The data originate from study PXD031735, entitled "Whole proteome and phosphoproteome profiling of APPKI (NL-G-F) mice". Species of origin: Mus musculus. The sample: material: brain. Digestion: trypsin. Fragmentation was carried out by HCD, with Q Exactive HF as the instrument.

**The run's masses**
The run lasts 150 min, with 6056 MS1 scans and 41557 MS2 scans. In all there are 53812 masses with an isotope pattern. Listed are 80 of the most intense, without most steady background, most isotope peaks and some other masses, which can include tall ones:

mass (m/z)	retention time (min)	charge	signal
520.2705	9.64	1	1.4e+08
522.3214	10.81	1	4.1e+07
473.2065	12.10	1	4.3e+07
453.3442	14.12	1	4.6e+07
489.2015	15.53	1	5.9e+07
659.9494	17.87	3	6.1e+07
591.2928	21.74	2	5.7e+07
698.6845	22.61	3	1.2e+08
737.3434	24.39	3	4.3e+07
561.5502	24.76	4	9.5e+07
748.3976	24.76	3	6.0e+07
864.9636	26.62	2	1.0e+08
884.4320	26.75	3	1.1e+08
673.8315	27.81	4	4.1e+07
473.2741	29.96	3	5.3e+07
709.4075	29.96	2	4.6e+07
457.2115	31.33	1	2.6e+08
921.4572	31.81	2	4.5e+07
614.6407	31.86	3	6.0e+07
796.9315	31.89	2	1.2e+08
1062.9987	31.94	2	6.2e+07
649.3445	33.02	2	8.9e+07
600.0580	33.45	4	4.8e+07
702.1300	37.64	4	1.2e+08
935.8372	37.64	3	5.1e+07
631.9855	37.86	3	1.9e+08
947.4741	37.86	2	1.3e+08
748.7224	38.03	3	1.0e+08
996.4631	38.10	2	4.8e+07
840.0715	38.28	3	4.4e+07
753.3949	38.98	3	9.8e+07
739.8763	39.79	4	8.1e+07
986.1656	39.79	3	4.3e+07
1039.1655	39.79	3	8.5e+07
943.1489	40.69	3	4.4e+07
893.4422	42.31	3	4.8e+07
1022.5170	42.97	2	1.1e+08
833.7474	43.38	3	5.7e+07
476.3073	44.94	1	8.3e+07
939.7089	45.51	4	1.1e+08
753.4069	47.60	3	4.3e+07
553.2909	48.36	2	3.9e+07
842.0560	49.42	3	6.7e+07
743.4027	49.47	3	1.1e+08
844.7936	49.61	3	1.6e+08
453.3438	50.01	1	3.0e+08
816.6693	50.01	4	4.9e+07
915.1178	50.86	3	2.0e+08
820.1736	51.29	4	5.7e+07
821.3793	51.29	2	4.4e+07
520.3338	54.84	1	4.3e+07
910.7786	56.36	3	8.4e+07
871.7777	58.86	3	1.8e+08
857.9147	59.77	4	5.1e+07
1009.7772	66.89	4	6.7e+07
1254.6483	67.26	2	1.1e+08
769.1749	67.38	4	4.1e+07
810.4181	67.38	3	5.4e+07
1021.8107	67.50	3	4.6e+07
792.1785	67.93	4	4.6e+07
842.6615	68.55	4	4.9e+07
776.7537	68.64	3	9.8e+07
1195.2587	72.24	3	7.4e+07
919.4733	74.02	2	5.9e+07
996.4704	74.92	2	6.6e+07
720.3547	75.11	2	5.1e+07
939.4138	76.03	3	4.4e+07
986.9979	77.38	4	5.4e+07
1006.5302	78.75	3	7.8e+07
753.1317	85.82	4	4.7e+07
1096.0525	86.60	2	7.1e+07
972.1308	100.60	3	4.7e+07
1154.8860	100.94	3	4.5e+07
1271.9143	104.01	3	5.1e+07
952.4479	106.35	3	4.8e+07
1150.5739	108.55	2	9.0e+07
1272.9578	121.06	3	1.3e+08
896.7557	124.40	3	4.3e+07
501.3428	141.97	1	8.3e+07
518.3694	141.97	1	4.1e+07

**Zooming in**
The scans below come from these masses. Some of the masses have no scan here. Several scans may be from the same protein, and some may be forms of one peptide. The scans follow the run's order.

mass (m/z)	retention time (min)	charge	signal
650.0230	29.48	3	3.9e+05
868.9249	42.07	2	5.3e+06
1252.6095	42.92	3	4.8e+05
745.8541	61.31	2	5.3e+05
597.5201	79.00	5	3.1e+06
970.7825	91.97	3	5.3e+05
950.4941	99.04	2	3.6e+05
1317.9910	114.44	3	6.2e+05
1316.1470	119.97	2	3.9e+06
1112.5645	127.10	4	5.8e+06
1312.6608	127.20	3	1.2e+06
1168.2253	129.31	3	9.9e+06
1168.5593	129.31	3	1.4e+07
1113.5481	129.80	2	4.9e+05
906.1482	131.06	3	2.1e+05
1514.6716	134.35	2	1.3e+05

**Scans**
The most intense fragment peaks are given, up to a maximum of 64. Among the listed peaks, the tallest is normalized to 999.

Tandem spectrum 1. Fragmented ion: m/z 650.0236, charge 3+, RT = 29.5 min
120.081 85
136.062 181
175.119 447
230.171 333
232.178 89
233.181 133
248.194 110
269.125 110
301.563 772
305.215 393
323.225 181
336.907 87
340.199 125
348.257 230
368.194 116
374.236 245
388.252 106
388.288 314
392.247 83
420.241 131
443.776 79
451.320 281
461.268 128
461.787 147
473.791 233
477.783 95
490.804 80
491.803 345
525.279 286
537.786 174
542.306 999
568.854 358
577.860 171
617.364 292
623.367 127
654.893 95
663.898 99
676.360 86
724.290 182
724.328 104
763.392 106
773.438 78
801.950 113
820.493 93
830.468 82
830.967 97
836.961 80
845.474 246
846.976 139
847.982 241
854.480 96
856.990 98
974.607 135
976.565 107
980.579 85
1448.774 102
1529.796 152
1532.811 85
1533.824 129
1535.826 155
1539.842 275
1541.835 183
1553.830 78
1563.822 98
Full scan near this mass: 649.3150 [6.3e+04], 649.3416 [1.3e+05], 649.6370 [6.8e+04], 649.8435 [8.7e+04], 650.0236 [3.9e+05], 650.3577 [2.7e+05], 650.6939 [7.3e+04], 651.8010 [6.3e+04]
Likeliest peptide: (tmtpro)-SS(ph)SQSIK(tmtpro)PGNVR
How sure: 55%
Alternative assignments: (tmtpro)-SSS(ph)QSIK(tmtpro)PGNVR, 25%; (tmtpro)-SSSQS(ph)IK(tmtpro)PGNVR, 10%; (tmtpro)-S(ph)SSQSIK(tmtpro)PGNVR, 10%
The fragments leave the site open.
From: Rho guanine nucleotide exchange factor 11 (Arhgef11, Q68FM7)
Explained peaks for the first candidate: [(175.12, "y1"), (269.13, "int(PGN)"), (305.22, "intact tag"), (368.19, "int(PGNV)"), (392.25, "b1"), (461.27, "b2-H3PO4"), (525.28, "y5-NH3"), (542.31, "y5"), (617.36, "precursor-H3PO4^3"), (654.89, "b7-H3PO4^2"), (676.36, "b4-H3PO4"), (763.39, "b5-H3PO4"), (974.61, "y6")]

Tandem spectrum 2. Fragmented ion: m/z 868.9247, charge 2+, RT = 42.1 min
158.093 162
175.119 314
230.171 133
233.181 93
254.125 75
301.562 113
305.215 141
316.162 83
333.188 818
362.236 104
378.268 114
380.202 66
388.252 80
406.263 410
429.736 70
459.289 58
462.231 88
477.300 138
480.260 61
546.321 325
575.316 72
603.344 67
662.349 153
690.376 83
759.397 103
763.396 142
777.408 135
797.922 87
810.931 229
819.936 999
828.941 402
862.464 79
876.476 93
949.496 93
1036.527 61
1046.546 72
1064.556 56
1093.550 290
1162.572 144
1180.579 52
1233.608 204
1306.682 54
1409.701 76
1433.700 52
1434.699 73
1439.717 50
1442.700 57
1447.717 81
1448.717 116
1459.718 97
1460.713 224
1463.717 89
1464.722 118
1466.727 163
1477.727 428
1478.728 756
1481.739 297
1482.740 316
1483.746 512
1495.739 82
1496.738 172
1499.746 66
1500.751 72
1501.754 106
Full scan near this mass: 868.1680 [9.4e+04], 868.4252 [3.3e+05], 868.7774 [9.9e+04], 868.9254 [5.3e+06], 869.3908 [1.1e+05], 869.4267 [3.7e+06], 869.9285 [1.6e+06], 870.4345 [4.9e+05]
Likeliest peptide: (tmtpro)-TAS(ph)GSSVTSLEGTR
How sure: 99%
From: Protein NDRG1 (Ndrg1, Q62433)
Explained peaks: [(158.09, "y1-NH3"), (175.12, "y1"), (305.22, "intact tag"), (316.16, "y3-NH3"), (333.19, "y3"), (378.27, "a1"), (406.26, "b1"), (459.29, "b2-H2O"), (462.23, "y4"), (477.30, "b2"), (546.32, "b3-H3PO4"), (575.32, "y5"), (603.34, "b4-H3PO4"), (662.35, "y6"), (690.38, "b5-H3PO4"), (763.40, "y7"), (777.41, "b6-H3PO4"), (819.94, "precursor-H3PO4^2"), (862.46, "y8"), (876.48, "b7-H3PO4"), (949.50, "y9"), (1036.53, "y10"), (1064.56, "b9-H3PO4"), (1093.55, "y11"), (1162.57, "y12-H3PO4"), (1233.61, "y13-H3PO4"), (1306.68, "b11-H3PO4")]

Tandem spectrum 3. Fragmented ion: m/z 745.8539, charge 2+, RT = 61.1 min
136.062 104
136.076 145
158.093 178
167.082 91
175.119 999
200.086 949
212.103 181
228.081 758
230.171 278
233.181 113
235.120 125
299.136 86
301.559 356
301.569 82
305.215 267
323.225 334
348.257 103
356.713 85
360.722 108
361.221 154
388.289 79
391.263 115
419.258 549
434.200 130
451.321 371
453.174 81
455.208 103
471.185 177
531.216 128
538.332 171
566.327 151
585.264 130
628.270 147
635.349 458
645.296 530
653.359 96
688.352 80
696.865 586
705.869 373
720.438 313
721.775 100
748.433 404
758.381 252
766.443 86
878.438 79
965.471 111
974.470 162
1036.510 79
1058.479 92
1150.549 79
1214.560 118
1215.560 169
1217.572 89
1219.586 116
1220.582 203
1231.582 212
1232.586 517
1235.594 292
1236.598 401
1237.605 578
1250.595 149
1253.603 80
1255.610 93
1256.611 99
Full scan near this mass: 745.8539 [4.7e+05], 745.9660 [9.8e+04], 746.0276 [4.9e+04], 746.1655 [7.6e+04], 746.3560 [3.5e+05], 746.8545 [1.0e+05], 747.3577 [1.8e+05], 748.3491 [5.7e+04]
Likeliest peptide: (tmtpro)-NFS(ph)LPNSGDR
How sure: 99%
From: KN motif and ankyrin repeat domain-containing protein 4 (Kank4, Q6P9J5)
Explained peaks: [(158.09, "y1-NH3"), (175.12, "y1"), (299.14, "int(PNS)"), (305.22, "intact tag"), (391.26, "a1"), (419.26, "b1"), (434.20, "y4"), (471.19, "int(PNSGD)"), (531.22, "y5-NH3"), (538.33, "a2"), (566.33, "b2"), (628.27, "y6-NH3"), (635.35, "b3-H3PO4"), (645.30, "y6"), (696.87, "precursor-H3PO4^2"), (748.43, "b4-H3PO4"), (758.38, "y7"), (974.47, "y9-H3PO4")]

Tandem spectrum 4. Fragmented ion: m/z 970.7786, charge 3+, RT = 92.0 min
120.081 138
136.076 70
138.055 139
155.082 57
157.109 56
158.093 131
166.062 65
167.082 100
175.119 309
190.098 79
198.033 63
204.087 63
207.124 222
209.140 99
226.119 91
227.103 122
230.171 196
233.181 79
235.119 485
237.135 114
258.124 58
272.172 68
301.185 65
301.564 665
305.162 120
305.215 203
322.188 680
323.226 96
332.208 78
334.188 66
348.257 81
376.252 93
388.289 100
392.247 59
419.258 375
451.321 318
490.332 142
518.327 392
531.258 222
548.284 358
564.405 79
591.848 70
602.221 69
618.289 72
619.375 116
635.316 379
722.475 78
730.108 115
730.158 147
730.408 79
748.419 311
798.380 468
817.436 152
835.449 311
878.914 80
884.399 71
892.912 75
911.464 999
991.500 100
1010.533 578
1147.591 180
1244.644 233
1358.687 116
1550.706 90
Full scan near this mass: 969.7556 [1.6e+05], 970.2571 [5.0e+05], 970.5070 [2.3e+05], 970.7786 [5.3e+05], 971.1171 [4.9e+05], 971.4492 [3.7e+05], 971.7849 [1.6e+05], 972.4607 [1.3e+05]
Likeliest peptide: (tmtpro)-NVTESSS(ph)FSGGDNPHVLYSPEFR
How sure: 45%
Alternative assignments: (tmtpro)-NVTESS(ph)SFSGGDNPHVLYSPEFR, 40%; (tmtpro)-NVTESSSFS(ph)GGDNPHVLYSPEFR, 10%
The fragments leave the site open.
From: Myelin-associated glycoprotein (Mag, P20917)
Explained peaks for the first candidate: [(120.08, "immonium F"), (136.08, "immonium Y"), (157.11, "y1-H2O"), (158.09, "y1-NH3"), (175.12, "y1"), (207.12, "int(PH-CO)"), (209.14, "int(HV-CO)"), (226.12, "y3^2"), (227.10, "int(PE)"), (235.12, "int(PH)"), (237.14, "int(HV)"), (305.16, "y2-NH3"), (305.22, "intact tag"), (322.19, "y2"), (334.19, "int(PHV)"), (419.26, "b1"), (490.33, "a2"), (518.33, "b2"), (531.26, "y4-NH3"), (548.28, "y4"), (618.29, "y5-NH3"), (619.38, "b3"), (635.32, "y5"), (730.41, "b4-H2O"), (748.42, "b4"), (798.38, "y6"), (817.44, "b5-H2O"), (835.45, "b5"), (911.46, "y7"), (991.50, "b7-H3PO4"), (1010.53, "y8"), (1147.59, "y9"), (1244.64, "y10"), (1358.69, "y11")]

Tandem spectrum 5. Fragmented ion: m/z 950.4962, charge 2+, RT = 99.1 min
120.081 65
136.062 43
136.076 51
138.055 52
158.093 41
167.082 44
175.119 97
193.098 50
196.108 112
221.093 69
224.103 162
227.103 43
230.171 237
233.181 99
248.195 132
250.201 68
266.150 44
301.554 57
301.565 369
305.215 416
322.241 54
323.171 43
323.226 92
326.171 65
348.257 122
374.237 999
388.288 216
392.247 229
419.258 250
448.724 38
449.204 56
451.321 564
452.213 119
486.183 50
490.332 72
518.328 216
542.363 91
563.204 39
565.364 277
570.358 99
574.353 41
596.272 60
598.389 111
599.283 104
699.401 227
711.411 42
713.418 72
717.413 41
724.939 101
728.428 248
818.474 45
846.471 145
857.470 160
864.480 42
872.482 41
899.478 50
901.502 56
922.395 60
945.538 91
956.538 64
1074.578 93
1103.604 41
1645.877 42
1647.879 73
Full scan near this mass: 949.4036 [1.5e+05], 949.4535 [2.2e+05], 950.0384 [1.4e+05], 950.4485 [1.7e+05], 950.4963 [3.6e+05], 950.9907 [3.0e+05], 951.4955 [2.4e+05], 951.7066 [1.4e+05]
Likeliest peptide: (tmtpro)-S(ph)PVEFVEYNK(tmtpro)
How sure: 98%
From: 1-phosphatidylinositol 4,5-bisphosphate phosphodiesterase beta-1 (Plcb1, Q9Z1B3)
Explained peaks: [(120.08, "immonium F"), (136.08, "immonium Y"), (305.22, "intact tag"), (326.17, "int(PVE)"), (451.32, "y1"), (565.36, "y2"), (570.36, "b3-H3PO4"), (699.40, "b4-H3PO4"), (728.43, "y3"), (846.47, "b5-H3PO4"), (857.47, "y4"), (901.50, "precursor-H3PO4^2"), (945.54, "b6-H3PO4"), (956.54, "y5"), (1074.58, "b7-H3PO4"), (1103.60, "y6")]

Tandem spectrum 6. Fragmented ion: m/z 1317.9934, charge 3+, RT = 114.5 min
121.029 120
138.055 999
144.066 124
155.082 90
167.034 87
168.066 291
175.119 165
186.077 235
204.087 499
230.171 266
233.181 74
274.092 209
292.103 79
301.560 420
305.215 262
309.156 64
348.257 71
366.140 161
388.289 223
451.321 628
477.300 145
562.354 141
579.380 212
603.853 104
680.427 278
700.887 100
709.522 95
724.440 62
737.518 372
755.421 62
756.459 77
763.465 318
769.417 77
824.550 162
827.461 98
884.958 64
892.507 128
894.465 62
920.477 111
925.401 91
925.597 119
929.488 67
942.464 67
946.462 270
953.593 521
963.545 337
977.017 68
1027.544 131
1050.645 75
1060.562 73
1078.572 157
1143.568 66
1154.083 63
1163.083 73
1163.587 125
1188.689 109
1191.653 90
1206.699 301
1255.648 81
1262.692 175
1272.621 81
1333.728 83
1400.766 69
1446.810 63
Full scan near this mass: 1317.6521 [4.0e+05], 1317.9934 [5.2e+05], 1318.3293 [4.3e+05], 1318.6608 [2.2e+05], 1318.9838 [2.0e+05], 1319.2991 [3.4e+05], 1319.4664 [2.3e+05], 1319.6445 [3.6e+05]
Likeliest peptide: (tmtpro)-K(tmtpro)SEPSS(ph)PDHGSSAIEQDLAALDAEM(ox)TQK(tmtpro) via the M+1 peak
How sure: 75%
Alternative assignments: (tmtpro)-K(tmtpro)SEPS(ph)SPDHGSSAIEQDLAALDAEM(ox)TQK(tmtpro) via the M+1 peak, 15%
The fragments leave the site open.
From: 1-phosphatidylinositol 4,5-bisphosphate phosphodiesterase beta-1 (Plcb1, Q9Z1B3)
Explained peaks for the first candidate: [(305.22, "intact tag"), (451.32, "y1"), (477.30, "b3^2"), (562.35, "y2-NH3"), (579.38, "y2"), (603.85, "b6-H3PO4^2"), (680.43, "y3"), (709.52, "a1"), (737.52, "b1"), (763.47, "y4-CH4SO"), (824.55, "b2"), (827.46, "y4"), (892.51, "y5-CH4SO"), (925.60, "a3"), (929.49, "b13-H3PO4^2"), (953.59, "b3"), (963.55, "y6-CH4SO"), (1027.54, "y6"), (1050.65, "b4"), (1078.57, "y7-CH4SO"), (1191.65, "y8-CH4SO"), (1206.70, "b6-H3PO4"), (1255.65, "y8"), (1262.69, "y9-CH4SO"), (1333.73, "y10-CH4SO"), (1446.81, "y11-CH4SO")]

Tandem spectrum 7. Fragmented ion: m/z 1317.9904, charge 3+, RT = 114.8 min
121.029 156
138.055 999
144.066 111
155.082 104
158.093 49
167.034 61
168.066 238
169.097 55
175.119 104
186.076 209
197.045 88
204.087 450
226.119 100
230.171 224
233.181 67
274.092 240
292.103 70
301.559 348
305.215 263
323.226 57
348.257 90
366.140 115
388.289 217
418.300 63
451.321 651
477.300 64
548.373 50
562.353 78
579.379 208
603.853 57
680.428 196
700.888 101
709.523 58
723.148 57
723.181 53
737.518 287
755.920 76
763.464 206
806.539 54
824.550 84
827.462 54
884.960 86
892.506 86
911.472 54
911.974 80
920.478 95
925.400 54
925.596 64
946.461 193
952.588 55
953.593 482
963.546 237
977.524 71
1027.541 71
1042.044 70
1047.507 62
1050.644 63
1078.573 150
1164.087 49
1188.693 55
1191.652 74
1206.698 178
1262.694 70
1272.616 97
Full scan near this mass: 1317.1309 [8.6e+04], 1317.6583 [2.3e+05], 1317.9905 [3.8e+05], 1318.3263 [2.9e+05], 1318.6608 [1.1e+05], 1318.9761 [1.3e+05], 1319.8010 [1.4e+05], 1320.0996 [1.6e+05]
Likeliest peptide: (tmtpro)-K(tmtpro)SEPSS(ph)PDHGSSAIEQDLAALDAEM(ox)TQK(tmtpro) via the M+1 peak
How sure: 70%
Alternative assignments: (tmtpro)-K(tmtpro)SEPS(ph)SPDHGSSAIEQDLAALDAEM(ox)TQK(tmtpro) via the M+1 peak, 15%
The fragments leave the site open.
From: 1-phosphatidylinositol 4,5-bisphosphate phosphodiesterase beta-1 (Plcb1, Q9Z1B3)
Explained peaks for the first candidate: [(305.22, "intact tag"), (451.32, "y1"), (477.30, "b3^2"), (562.35, "y2-NH3"), (579.38, "y2"), (603.85, "b6-H3PO4^2"), (680.43, "y3"), (709.52, "a1"), (737.52, "b1"), (763.46, "y4-CH4SO"), (806.54, "b2-H2O"), (824.55, "b2"), (827.46, "y4"), (892.51, "y5-CH4SO"), (925.60, "a3"), (953.59, "b3"), (963.55, "y6-CH4SO"), (1027.54, "y6"), (1050.64, "b4"), (1078.57, "y7-CH4SO"), (1191.65, "y8-CH4SO"), (1206.70, "b6-H3PO4"), (1262.69, "y9-CH4SO")]

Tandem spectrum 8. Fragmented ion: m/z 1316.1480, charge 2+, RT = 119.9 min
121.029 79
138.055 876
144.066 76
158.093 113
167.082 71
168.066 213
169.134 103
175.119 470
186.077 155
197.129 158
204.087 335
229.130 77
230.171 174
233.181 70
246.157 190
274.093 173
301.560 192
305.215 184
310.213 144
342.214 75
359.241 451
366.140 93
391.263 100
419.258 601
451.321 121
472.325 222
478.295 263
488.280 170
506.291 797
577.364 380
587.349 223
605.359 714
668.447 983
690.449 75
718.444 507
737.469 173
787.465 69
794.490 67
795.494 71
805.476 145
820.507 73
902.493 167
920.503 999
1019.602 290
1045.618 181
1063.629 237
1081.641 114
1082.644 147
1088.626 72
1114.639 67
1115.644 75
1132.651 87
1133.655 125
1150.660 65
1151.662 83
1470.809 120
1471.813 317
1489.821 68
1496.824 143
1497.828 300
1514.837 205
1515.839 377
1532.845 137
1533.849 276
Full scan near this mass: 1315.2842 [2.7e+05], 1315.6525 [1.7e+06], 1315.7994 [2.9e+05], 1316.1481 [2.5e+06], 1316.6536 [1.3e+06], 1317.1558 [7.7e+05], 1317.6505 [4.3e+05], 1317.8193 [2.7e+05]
Likeliest peptide: (tmtpro)-NSVLSDPGLDS(ph)PQTS(ph)PVILAR via the M+1 peak
How sure: 90%
Alternative assignments: (tmtpro)-NSVLS(ph)DPGLDSPQTS(ph)PVILAR via the M+1 peak, 5%
The fragments leave the site open.
From: Rho guanine nucleotide exchange factor 11 (Arhgef11, Q68FM7)
Explained peaks for the first candidate: [(158.09, "y1-NH3"), (169.13, "int(PV-CO)"), (175.12, "y1"), (197.13, "int(PV)"), (229.13, "y2-NH3"), (246.16, "y2"), (305.22, "intact tag"), (310.21, "int(PVI)"), (342.21, "y3-NH3"), (359.24, "y3"), (391.26, "a1"), (419.26, "b1"), (472.33, "y4"), (478.30, "a2"), (488.28, "b2-H2O"), (506.29, "b2"), (577.36, "a3"), (587.35, "b3-H2O"), (605.36, "b3"), (668.45, "y6"), (690.45, "a4"), (718.44, "b4"), (737.47, "y7-H3PO4"), (787.47, "b5-H2O"), (805.48, "b5"), (902.49, "b6-H2O"), (920.50, "b6"), (1063.63, "y10-H3PO4")]

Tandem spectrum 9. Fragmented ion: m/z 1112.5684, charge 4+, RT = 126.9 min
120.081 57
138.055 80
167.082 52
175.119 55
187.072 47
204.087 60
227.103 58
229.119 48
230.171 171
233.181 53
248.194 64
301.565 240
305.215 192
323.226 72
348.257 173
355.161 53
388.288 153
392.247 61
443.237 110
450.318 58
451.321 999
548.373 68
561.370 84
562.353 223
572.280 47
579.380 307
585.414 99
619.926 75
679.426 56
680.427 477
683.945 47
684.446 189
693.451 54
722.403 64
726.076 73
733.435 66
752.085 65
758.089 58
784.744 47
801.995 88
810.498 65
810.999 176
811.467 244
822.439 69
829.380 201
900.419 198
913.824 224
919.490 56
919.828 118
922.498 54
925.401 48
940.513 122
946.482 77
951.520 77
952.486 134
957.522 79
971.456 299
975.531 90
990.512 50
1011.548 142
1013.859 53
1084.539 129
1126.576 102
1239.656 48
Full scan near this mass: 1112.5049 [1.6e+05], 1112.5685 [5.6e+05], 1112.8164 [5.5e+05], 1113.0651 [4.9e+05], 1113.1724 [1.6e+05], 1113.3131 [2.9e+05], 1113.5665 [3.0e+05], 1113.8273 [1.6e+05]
Likeliest peptide: (tmtpro)-K(tmtpro)K(tmtpro)S(ph)EPSS(ph)PDHGSSAIEQDLAALDAEMTQK(tmtpro)
How sure: 55%
Alternative assignments: (tmtpro)-K(tmtpro)K(tmtpro)S(ph)EPS(ph)SPDHGSSAIEQDLAALDAEMTQK(tmtpro), 10%; (tmtpro)-K(tmtpro)K(tmtpro)S(ph)EPSSPDHGS(ph)SAIEQDLAALDAEMTQK(tmtpro), 10%; (tmtpro)-K(tmtpro)K(tmtpro)S(ph)EPSSPDHGSS(ph)AIEQDLAALDAEMTQK(tmtpro), 10%
The fragments leave the site open.
From: 1-phosphatidylinositol 4,5-bisphosphate phosphodiesterase beta-1 (Plcb1, Q9Z1B3)
Explained peaks for the first candidate: [(187.07, "int(DA)"), (227.10, "int(EP)"), (229.12, "int(DL)"), (305.22, "intact tag"), (451.32, "y1"), (561.37, "y2-H2O"), (562.35, "y2-NH3"), (579.38, "y2"), (585.41, "b2^2"), (619.93, "b3-H3PO4^2"), (680.43, "y3"), (684.45, "b4-H3PO4^2"), (733.44, "b4^2"), (811.47, "y4"), (922.50, "y5-H2O"), (940.51, "y5"), (990.51, "y15^2"), (1011.55, "y6"), (1126.58, "y7"), (1239.66, "y8")]

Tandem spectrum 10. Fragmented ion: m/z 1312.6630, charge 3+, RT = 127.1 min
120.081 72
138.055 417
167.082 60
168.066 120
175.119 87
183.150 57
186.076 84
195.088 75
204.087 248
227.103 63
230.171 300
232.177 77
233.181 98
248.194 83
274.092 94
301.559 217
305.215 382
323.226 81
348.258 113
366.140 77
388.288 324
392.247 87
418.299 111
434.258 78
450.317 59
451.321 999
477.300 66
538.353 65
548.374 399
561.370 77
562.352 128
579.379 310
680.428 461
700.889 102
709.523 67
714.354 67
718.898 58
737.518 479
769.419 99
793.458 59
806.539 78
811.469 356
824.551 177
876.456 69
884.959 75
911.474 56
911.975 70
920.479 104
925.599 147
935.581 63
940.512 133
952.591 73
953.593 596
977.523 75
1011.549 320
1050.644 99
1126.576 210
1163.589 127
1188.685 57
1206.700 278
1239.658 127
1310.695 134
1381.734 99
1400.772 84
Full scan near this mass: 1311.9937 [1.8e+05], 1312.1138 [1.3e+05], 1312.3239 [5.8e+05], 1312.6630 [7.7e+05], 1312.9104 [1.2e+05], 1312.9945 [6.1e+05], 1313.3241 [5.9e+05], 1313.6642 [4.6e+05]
Likeliest peptide: (tmtpro)-K(tmtpro)SEPSS(ph)PDHGSSAIEQDLAALDAEMTQK(tmtpro) via the M+1 peak
How sure: 35%
Alternative assignments: (tmtpro)-K(tmtpro)SEPSSPDHGSS(ph)AIEQDLAALDAEMTQK(tmtpro) via the M+1 peak, 25%; (tmtpro)-K(tmtpro)SEPSSPDHGS(ph)SAIEQDLAALDAEMTQK(tmtpro) via the M+1 peak, 25%; (tmtpro)-K(tmtpro)SEPS(ph)SPDHGSSAIEQDLAALDAEMTQK(tmtpro) via the M+1 peak, 10%
The fragments leave the site open.
From: 1-phosphatidylinositol 4,5-bisphosphate phosphodiesterase beta-1 (Plcb1, Q9Z1B3)
Explained peaks for the first candidate: [(195.09, "int(HG)"), (227.10, "int(EP)"), (305.22, "intact tag"), (451.32, "y1"), (477.30, "b3^2"), (561.37, "y2-H2O"), (562.35, "y2-NH3"), (579.38, "y2"), (680.43, "y3"), (709.52, "a1"), (737.52, "b1"), (793.46, "y4-H2O"), (806.54, "b2-H2O"), (811.47, "y4"), (824.55, "b2"), (925.60, "a3"), (935.58, "b3-H2O"), (940.51, "y5"), (953.59, "b3"), (1011.55, "y6"), (1050.64, "b4"), (1126.58, "y7"), (1206.70, "b6-H3PO4"), (1239.66, "y8"), (1310.70, "y9"), (1381.73, "y10")]

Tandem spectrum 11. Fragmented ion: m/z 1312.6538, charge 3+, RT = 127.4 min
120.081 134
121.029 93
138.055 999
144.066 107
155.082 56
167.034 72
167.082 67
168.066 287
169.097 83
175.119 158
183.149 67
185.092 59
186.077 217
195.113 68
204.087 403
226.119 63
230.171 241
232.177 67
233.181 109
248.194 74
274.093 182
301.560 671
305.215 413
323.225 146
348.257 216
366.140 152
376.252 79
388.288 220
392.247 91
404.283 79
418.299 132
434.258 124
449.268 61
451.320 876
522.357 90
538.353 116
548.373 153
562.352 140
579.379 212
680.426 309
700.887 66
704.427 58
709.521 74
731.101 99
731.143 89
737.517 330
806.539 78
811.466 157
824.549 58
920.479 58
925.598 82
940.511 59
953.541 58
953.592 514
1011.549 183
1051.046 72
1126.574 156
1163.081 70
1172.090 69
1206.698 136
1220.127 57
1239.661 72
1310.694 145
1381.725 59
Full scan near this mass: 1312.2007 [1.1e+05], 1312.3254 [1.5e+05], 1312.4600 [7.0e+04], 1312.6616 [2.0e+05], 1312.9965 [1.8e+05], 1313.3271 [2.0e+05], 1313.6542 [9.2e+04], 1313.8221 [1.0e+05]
Likeliest peptide: (tmtpro)-K(tmtpro)SEPSS(ph)PDHGSSAIEQDLAALDAEMTQK(tmtpro) via the M+1 peak
How sure: 65%
Alternative assignments: (tmtpro)-K(tmtpro)SEPS(ph)SPDHGSSAIEQDLAALDAEMTQK(tmtpro) via the M+1 peak, 15%; (tmtpro)-K(tmtpro)SEPSSPDHGSS(ph)AIEQDLAALDAEMTQK(tmtpro) via the M+1 peak, 5%; (tmtpro)-K(tmtpro)SEPSSPDHGS(ph)SAIEQDLAALDAEMTQK(tmtpro) via the M+1 peak, 5%
The fragments leave the site open.
From: 1-phosphatidylinositol 4,5-bisphosphate phosphodiesterase beta-1 (Plcb1, Q9Z1B3)
Explained peaks for the first candidate: [(305.22, "intact tag"), (451.32, "y1"), (562.35, "y2-NH3"), (579.38, "y2"), (680.43, "y3"), (709.52, "a1"), (737.52, "b1"), (806.54, "b2-H2O"), (811.47, "y4"), (824.55, "b2"), (925.60, "a3"), (940.51, "y5"), (953.59, "b3"), (1011.55, "y6"), (1126.57, "y7"), (1172.09, "b17-H3PO4^2"), (1206.70, "b6-H3PO4"), (1239.66, "y8"), (1310.69, "y9"), (1381.73, "y10")]

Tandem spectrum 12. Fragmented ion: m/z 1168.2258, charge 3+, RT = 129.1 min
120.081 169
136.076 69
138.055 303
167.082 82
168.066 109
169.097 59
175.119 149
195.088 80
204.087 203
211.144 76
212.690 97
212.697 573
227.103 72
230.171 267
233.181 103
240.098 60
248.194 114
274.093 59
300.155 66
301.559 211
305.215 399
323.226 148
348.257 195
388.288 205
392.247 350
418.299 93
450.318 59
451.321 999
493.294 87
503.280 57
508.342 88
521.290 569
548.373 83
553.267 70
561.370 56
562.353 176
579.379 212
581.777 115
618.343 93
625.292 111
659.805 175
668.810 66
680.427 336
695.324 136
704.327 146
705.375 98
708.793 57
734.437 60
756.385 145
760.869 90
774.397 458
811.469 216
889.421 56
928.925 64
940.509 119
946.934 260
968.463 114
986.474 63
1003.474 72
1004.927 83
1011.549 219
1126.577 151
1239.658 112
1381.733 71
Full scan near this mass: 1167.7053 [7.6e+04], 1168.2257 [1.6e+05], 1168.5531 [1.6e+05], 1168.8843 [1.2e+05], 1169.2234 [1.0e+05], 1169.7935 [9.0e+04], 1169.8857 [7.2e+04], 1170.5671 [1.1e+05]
Likeliest peptide: (tmtpro)-SEPSS(ph)PDHGSSAIEQDLAALDAEMTQK(tmtpro)
How sure: 95%
From: 1-phosphatidylinositol 4,5-bisphosphate phosphodiesterase beta-1 (Plcb1, Q9Z1B3)
Explained peaks: [(195.09, "int(HG)"), (227.10, "int(EP)"), (300.16, "int(DLA)"), (305.22, "intact tag"), (392.25, "b1"), (451.32, "y1"), (493.29, "a2"), (503.28, "b2-H2O"), (521.29, "b2"), (561.37, "y2-H2O"), (562.35, "y2-NH3"), (579.38, "y2"), (618.34, "b3"), (680.43, "y3"), (705.38, "b4"), (774.40, "b5-H3PO4"), (811.47, "y4"), (940.51, "y5"), (986.47, "b7-H3PO4"), (1004.93, "b16^2"), (1011.55, "y6"), (1126.58, "y7"), (1239.66, "y8"), (1381.73, "y10")]

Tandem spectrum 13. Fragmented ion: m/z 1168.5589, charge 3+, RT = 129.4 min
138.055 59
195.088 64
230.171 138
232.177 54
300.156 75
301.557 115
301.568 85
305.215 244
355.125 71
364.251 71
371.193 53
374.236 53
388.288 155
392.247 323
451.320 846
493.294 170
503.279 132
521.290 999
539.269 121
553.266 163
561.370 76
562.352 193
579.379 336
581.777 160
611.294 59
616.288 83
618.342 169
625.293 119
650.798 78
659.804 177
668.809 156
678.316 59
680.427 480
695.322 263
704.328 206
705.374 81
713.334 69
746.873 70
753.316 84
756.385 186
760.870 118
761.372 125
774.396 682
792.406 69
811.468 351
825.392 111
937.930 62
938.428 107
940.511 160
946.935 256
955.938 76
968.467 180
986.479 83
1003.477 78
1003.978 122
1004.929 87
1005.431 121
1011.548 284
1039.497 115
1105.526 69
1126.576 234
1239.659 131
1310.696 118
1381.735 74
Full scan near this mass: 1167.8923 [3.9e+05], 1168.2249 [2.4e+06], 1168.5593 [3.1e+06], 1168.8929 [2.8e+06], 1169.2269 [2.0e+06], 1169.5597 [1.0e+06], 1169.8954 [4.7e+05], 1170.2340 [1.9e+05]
Likeliest peptide: (tmtpro)-SEPSS(ph)PDHGSSAIEQDLAALDAEMTQK(tmtpro) via the M+1 peak
How sure: 60%
Alternative assignments: (tmtpro)-SEPSSPDHGS(ph)SAIEQDLAALDAEMTQK(tmtpro) via the M+1 peak, 20%; (tmtpro)-SEPSSPDHGSS(ph)AIEQDLAALDAEMTQK(tmtpro) via the M+1 peak, 15%
The fragments leave the site open.
From: 1-phosphatidylinositol 4,5-bisphosphate phosphodiesterase beta-1 (Plcb1, Q9Z1B3)
Explained peaks for the first candidate: [(195.09, "int(HG)"), (300.16, "int(DLA)"), (305.22, "intact tag"), (364.25, "a1"), (371.19, "int(IEQ)"), (392.25, "b1"), (451.32, "y1"), (493.29, "a2"), (503.28, "b2-H2O"), (521.29, "b2"), (561.37, "y2-H2O"), (562.35, "y2-NH3"), (579.38, "y2"), (618.34, "b3"), (680.43, "y3"), (705.37, "b4"), (713.33, "b12-H3PO4^2"), (753.32, "b12-H2O^2"), (774.40, "b5-H3PO4"), (811.47, "y4"), (940.51, "y5"), (955.94, "b16-H3PO4^2"), (986.48, "b7-H3PO4"), (1004.93, "b16^2"), (1005.43, "b16^2 isotope"), (1011.55, "y6"), (1126.58, "y7"), (1239.66, "y8"), (1310.70, "y9"), (1381.74, "y10")]

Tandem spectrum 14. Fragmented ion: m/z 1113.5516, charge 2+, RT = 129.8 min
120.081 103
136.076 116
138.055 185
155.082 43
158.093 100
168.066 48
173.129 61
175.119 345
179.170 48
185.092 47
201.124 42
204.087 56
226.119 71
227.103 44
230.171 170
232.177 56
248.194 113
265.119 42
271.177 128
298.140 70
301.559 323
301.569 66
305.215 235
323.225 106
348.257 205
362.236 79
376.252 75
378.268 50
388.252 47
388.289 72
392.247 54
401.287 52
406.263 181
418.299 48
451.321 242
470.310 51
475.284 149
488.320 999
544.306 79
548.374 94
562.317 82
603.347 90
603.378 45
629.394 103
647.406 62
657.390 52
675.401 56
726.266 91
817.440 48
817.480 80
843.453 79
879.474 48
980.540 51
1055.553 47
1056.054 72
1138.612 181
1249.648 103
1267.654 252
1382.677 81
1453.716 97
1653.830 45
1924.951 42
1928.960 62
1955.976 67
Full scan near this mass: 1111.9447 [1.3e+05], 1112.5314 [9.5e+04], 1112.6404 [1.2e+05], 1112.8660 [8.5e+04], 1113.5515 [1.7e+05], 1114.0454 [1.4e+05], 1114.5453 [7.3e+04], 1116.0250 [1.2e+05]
Likeliest peptide: (tmtpro)-TS(ph)SIADEGTYTLDSILR
How sure: 90%
Alternative assignments: (tmtpro)-TSS(ph)IADEGTYTLDSILR, 5%
The fragments leave the site open.
From: Unconventional myosin-Va (Myo5a, Q99104)
Explained peaks for the first candidate: [(136.08, "immonium Y"), (158.09, "y1-NH3"), (173.13, "int(SI-CO)"), (175.12, "y1"), (201.12, "int(SI)"), (265.12, "int(TY)"), (271.18, "y2-NH3"), (305.22, "intact tag"), (378.27, "a1"), (401.29, "y3"), (406.26, "b1"), (470.31, "y4-H2O"), (475.28, "b2-H3PO4"), (488.32, "y4"), (562.32, "b3-H3PO4"), (603.35, "y5"), (675.40, "b4-H3PO4"), (817.48, "y7"), (980.54, "y8"), (1138.61, "y10"), (1249.65, "y11-H2O"), (1267.65, "y11"), (1382.68, "y12"), (1453.72, "y13"), (1653.83, "y15")]

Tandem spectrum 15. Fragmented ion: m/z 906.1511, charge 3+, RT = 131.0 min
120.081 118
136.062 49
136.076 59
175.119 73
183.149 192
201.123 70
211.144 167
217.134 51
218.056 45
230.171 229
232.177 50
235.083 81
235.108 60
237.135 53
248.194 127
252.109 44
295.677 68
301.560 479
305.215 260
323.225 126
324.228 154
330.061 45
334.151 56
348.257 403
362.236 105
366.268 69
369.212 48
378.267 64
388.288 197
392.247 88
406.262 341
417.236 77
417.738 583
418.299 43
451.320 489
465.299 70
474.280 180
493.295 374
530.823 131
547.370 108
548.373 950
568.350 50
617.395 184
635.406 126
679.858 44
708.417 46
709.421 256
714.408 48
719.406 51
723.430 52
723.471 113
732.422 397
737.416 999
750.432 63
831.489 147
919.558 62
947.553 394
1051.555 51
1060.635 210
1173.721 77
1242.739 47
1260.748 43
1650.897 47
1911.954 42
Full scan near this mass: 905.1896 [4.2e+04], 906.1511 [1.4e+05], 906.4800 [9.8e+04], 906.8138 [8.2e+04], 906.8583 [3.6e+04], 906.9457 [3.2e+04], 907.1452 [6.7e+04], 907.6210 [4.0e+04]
Likeliest peptide: (tmtpro)-TSPFPILLSFENHVDS(ph)PK(tmtpro)
How sure: 99%
From: 1-phosphatidylinositol 4,5-bisphosphate phosphodiesterase beta-1 (Plcb1, Q9Z1B3)
Explained peaks: [(120.08, "immonium F"), (183.15, "int(PI-CO)"), (201.12, "int(LS)"), (211.14, "int(PI)"), (235.11, "int(SF)"), (237.14, "int(HV)"), (252.11, "int(NH)"), (305.22, "intact tag"), (324.23, "int(PIL)"), (378.27, "a1"), (406.26, "b1"), (451.32, "y1"), (465.30, "a2"), (493.30, "b2"), (548.37, "y2"), (568.35, "int(PFPIL)"), (617.40, "y3-H3PO4"), (679.86, "y9-H3PO4^2"), (709.42, "a4"), (719.41, "b4-H2O"), (732.42, "y4-H3PO4"), (737.42, "b4"), (831.49, "y5-H3PO4"), (919.56, "a6"), (947.55, "b6"), (1060.64, "b7"), (1173.72, "b8"), (1242.74, "b9-H2O"), (1260.75, "b9"), (1650.90, "b12")]

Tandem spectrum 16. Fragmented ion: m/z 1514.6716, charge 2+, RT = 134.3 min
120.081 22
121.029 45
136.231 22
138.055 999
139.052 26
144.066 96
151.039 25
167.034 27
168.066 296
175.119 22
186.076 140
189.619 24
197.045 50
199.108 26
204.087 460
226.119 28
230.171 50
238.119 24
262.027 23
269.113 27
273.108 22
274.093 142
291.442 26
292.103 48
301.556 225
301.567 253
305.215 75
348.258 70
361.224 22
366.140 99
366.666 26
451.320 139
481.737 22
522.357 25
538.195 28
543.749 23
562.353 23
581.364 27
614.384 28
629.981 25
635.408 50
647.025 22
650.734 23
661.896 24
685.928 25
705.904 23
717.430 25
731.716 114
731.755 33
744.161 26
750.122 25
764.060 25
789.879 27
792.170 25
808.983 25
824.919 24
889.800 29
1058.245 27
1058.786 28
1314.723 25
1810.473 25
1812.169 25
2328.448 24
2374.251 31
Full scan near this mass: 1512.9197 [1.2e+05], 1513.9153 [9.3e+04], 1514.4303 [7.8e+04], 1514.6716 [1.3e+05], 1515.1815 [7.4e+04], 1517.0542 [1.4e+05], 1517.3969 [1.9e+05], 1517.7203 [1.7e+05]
Likeliest peptide: none found

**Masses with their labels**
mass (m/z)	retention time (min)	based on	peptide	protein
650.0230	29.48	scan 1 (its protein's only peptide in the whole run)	(tmtpro)-SS(ph)SQSIK(tmtpro)PGNVR (site uncertain)	Arhgef11 (rests on one peptide)
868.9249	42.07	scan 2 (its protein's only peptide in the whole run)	(tmtpro)-TAS(ph)GSSVTSLEGTR	Ndrg1 (rests on one peptide)
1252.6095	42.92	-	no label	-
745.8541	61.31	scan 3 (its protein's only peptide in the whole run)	(tmtpro)-NFS(ph)LPNSGDR	Kank4 (rests on one peptide)
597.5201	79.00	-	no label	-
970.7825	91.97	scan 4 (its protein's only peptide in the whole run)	(tmtpro)-NVTESSS(ph)FSGGDNPHVLYSPEFR (site uncertain)	Mag (rests on one peptide)
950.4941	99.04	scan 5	(tmtpro)-S(ph)PVEFVEYNK(tmtpro)	Plcb1
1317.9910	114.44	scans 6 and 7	(tmtpro)-K(tmtpro)SEPSS(ph)PDHGSSAIEQDLAALDAEM(ox)TQK(tmtpro) via the M+1 peak (site uncertain)	Plcb1
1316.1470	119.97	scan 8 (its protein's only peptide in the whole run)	(tmtpro)-NSVLSDPGLDS(ph)PQTS(ph)PVILAR via the M+1 peak (site uncertain)	Arhgef11 (rests on one peptide)
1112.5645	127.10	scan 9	(tmtpro)-K(tmtpro)K(tmtpro)S(ph)EPSS(ph)PDHGSSAIEQDLAALDAEMTQK(tmtpro) (site uncertain)	Plcb1
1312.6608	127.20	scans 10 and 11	(tmtpro)-K(tmtpro)SEPSS(ph)PDHGSSAIEQDLAALDAEMTQK(tmtpro) via the M+1 peak (site uncertain)	Plcb1
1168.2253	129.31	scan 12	(tmtpro)-SEPSS(ph)PDHGSSAIEQDLAALDAEMTQK(tmtpro)	Plcb1
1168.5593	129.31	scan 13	(tmtpro)-SEPSS(ph)PDHGSSAIEQDLAALDAEMTQK(tmtpro) via the M+1 peak (site uncertain)	Plcb1
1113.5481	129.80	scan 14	(tmtpro)-TS(ph)SIADEGTYTLDSILR (site uncertain)	Myo5a
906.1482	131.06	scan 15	(tmtpro)-TSPFPILLSFENHVDS(ph)PK(tmtpro)	Plcb1
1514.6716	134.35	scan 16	no label	-

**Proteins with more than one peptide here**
- Scans 1 and 8: 2 peptides of Rho guanine nucleotide exchange factor 11 (Arhgef11, Q68FM7). These scans cover residues 281-301 and 585-596 of its 1552 residues.
- Scans 5, 6, 7, 9, 10, 11, 12, 13 and 15: 5 peptides of 1-phosphatidylinositol 4,5-bisphosphate phosphodiesterase beta-1 (Plcb1, Q9Z1B3). These scans cover residues 402-419, 582-591 and 976-1004 of its 1216 residues.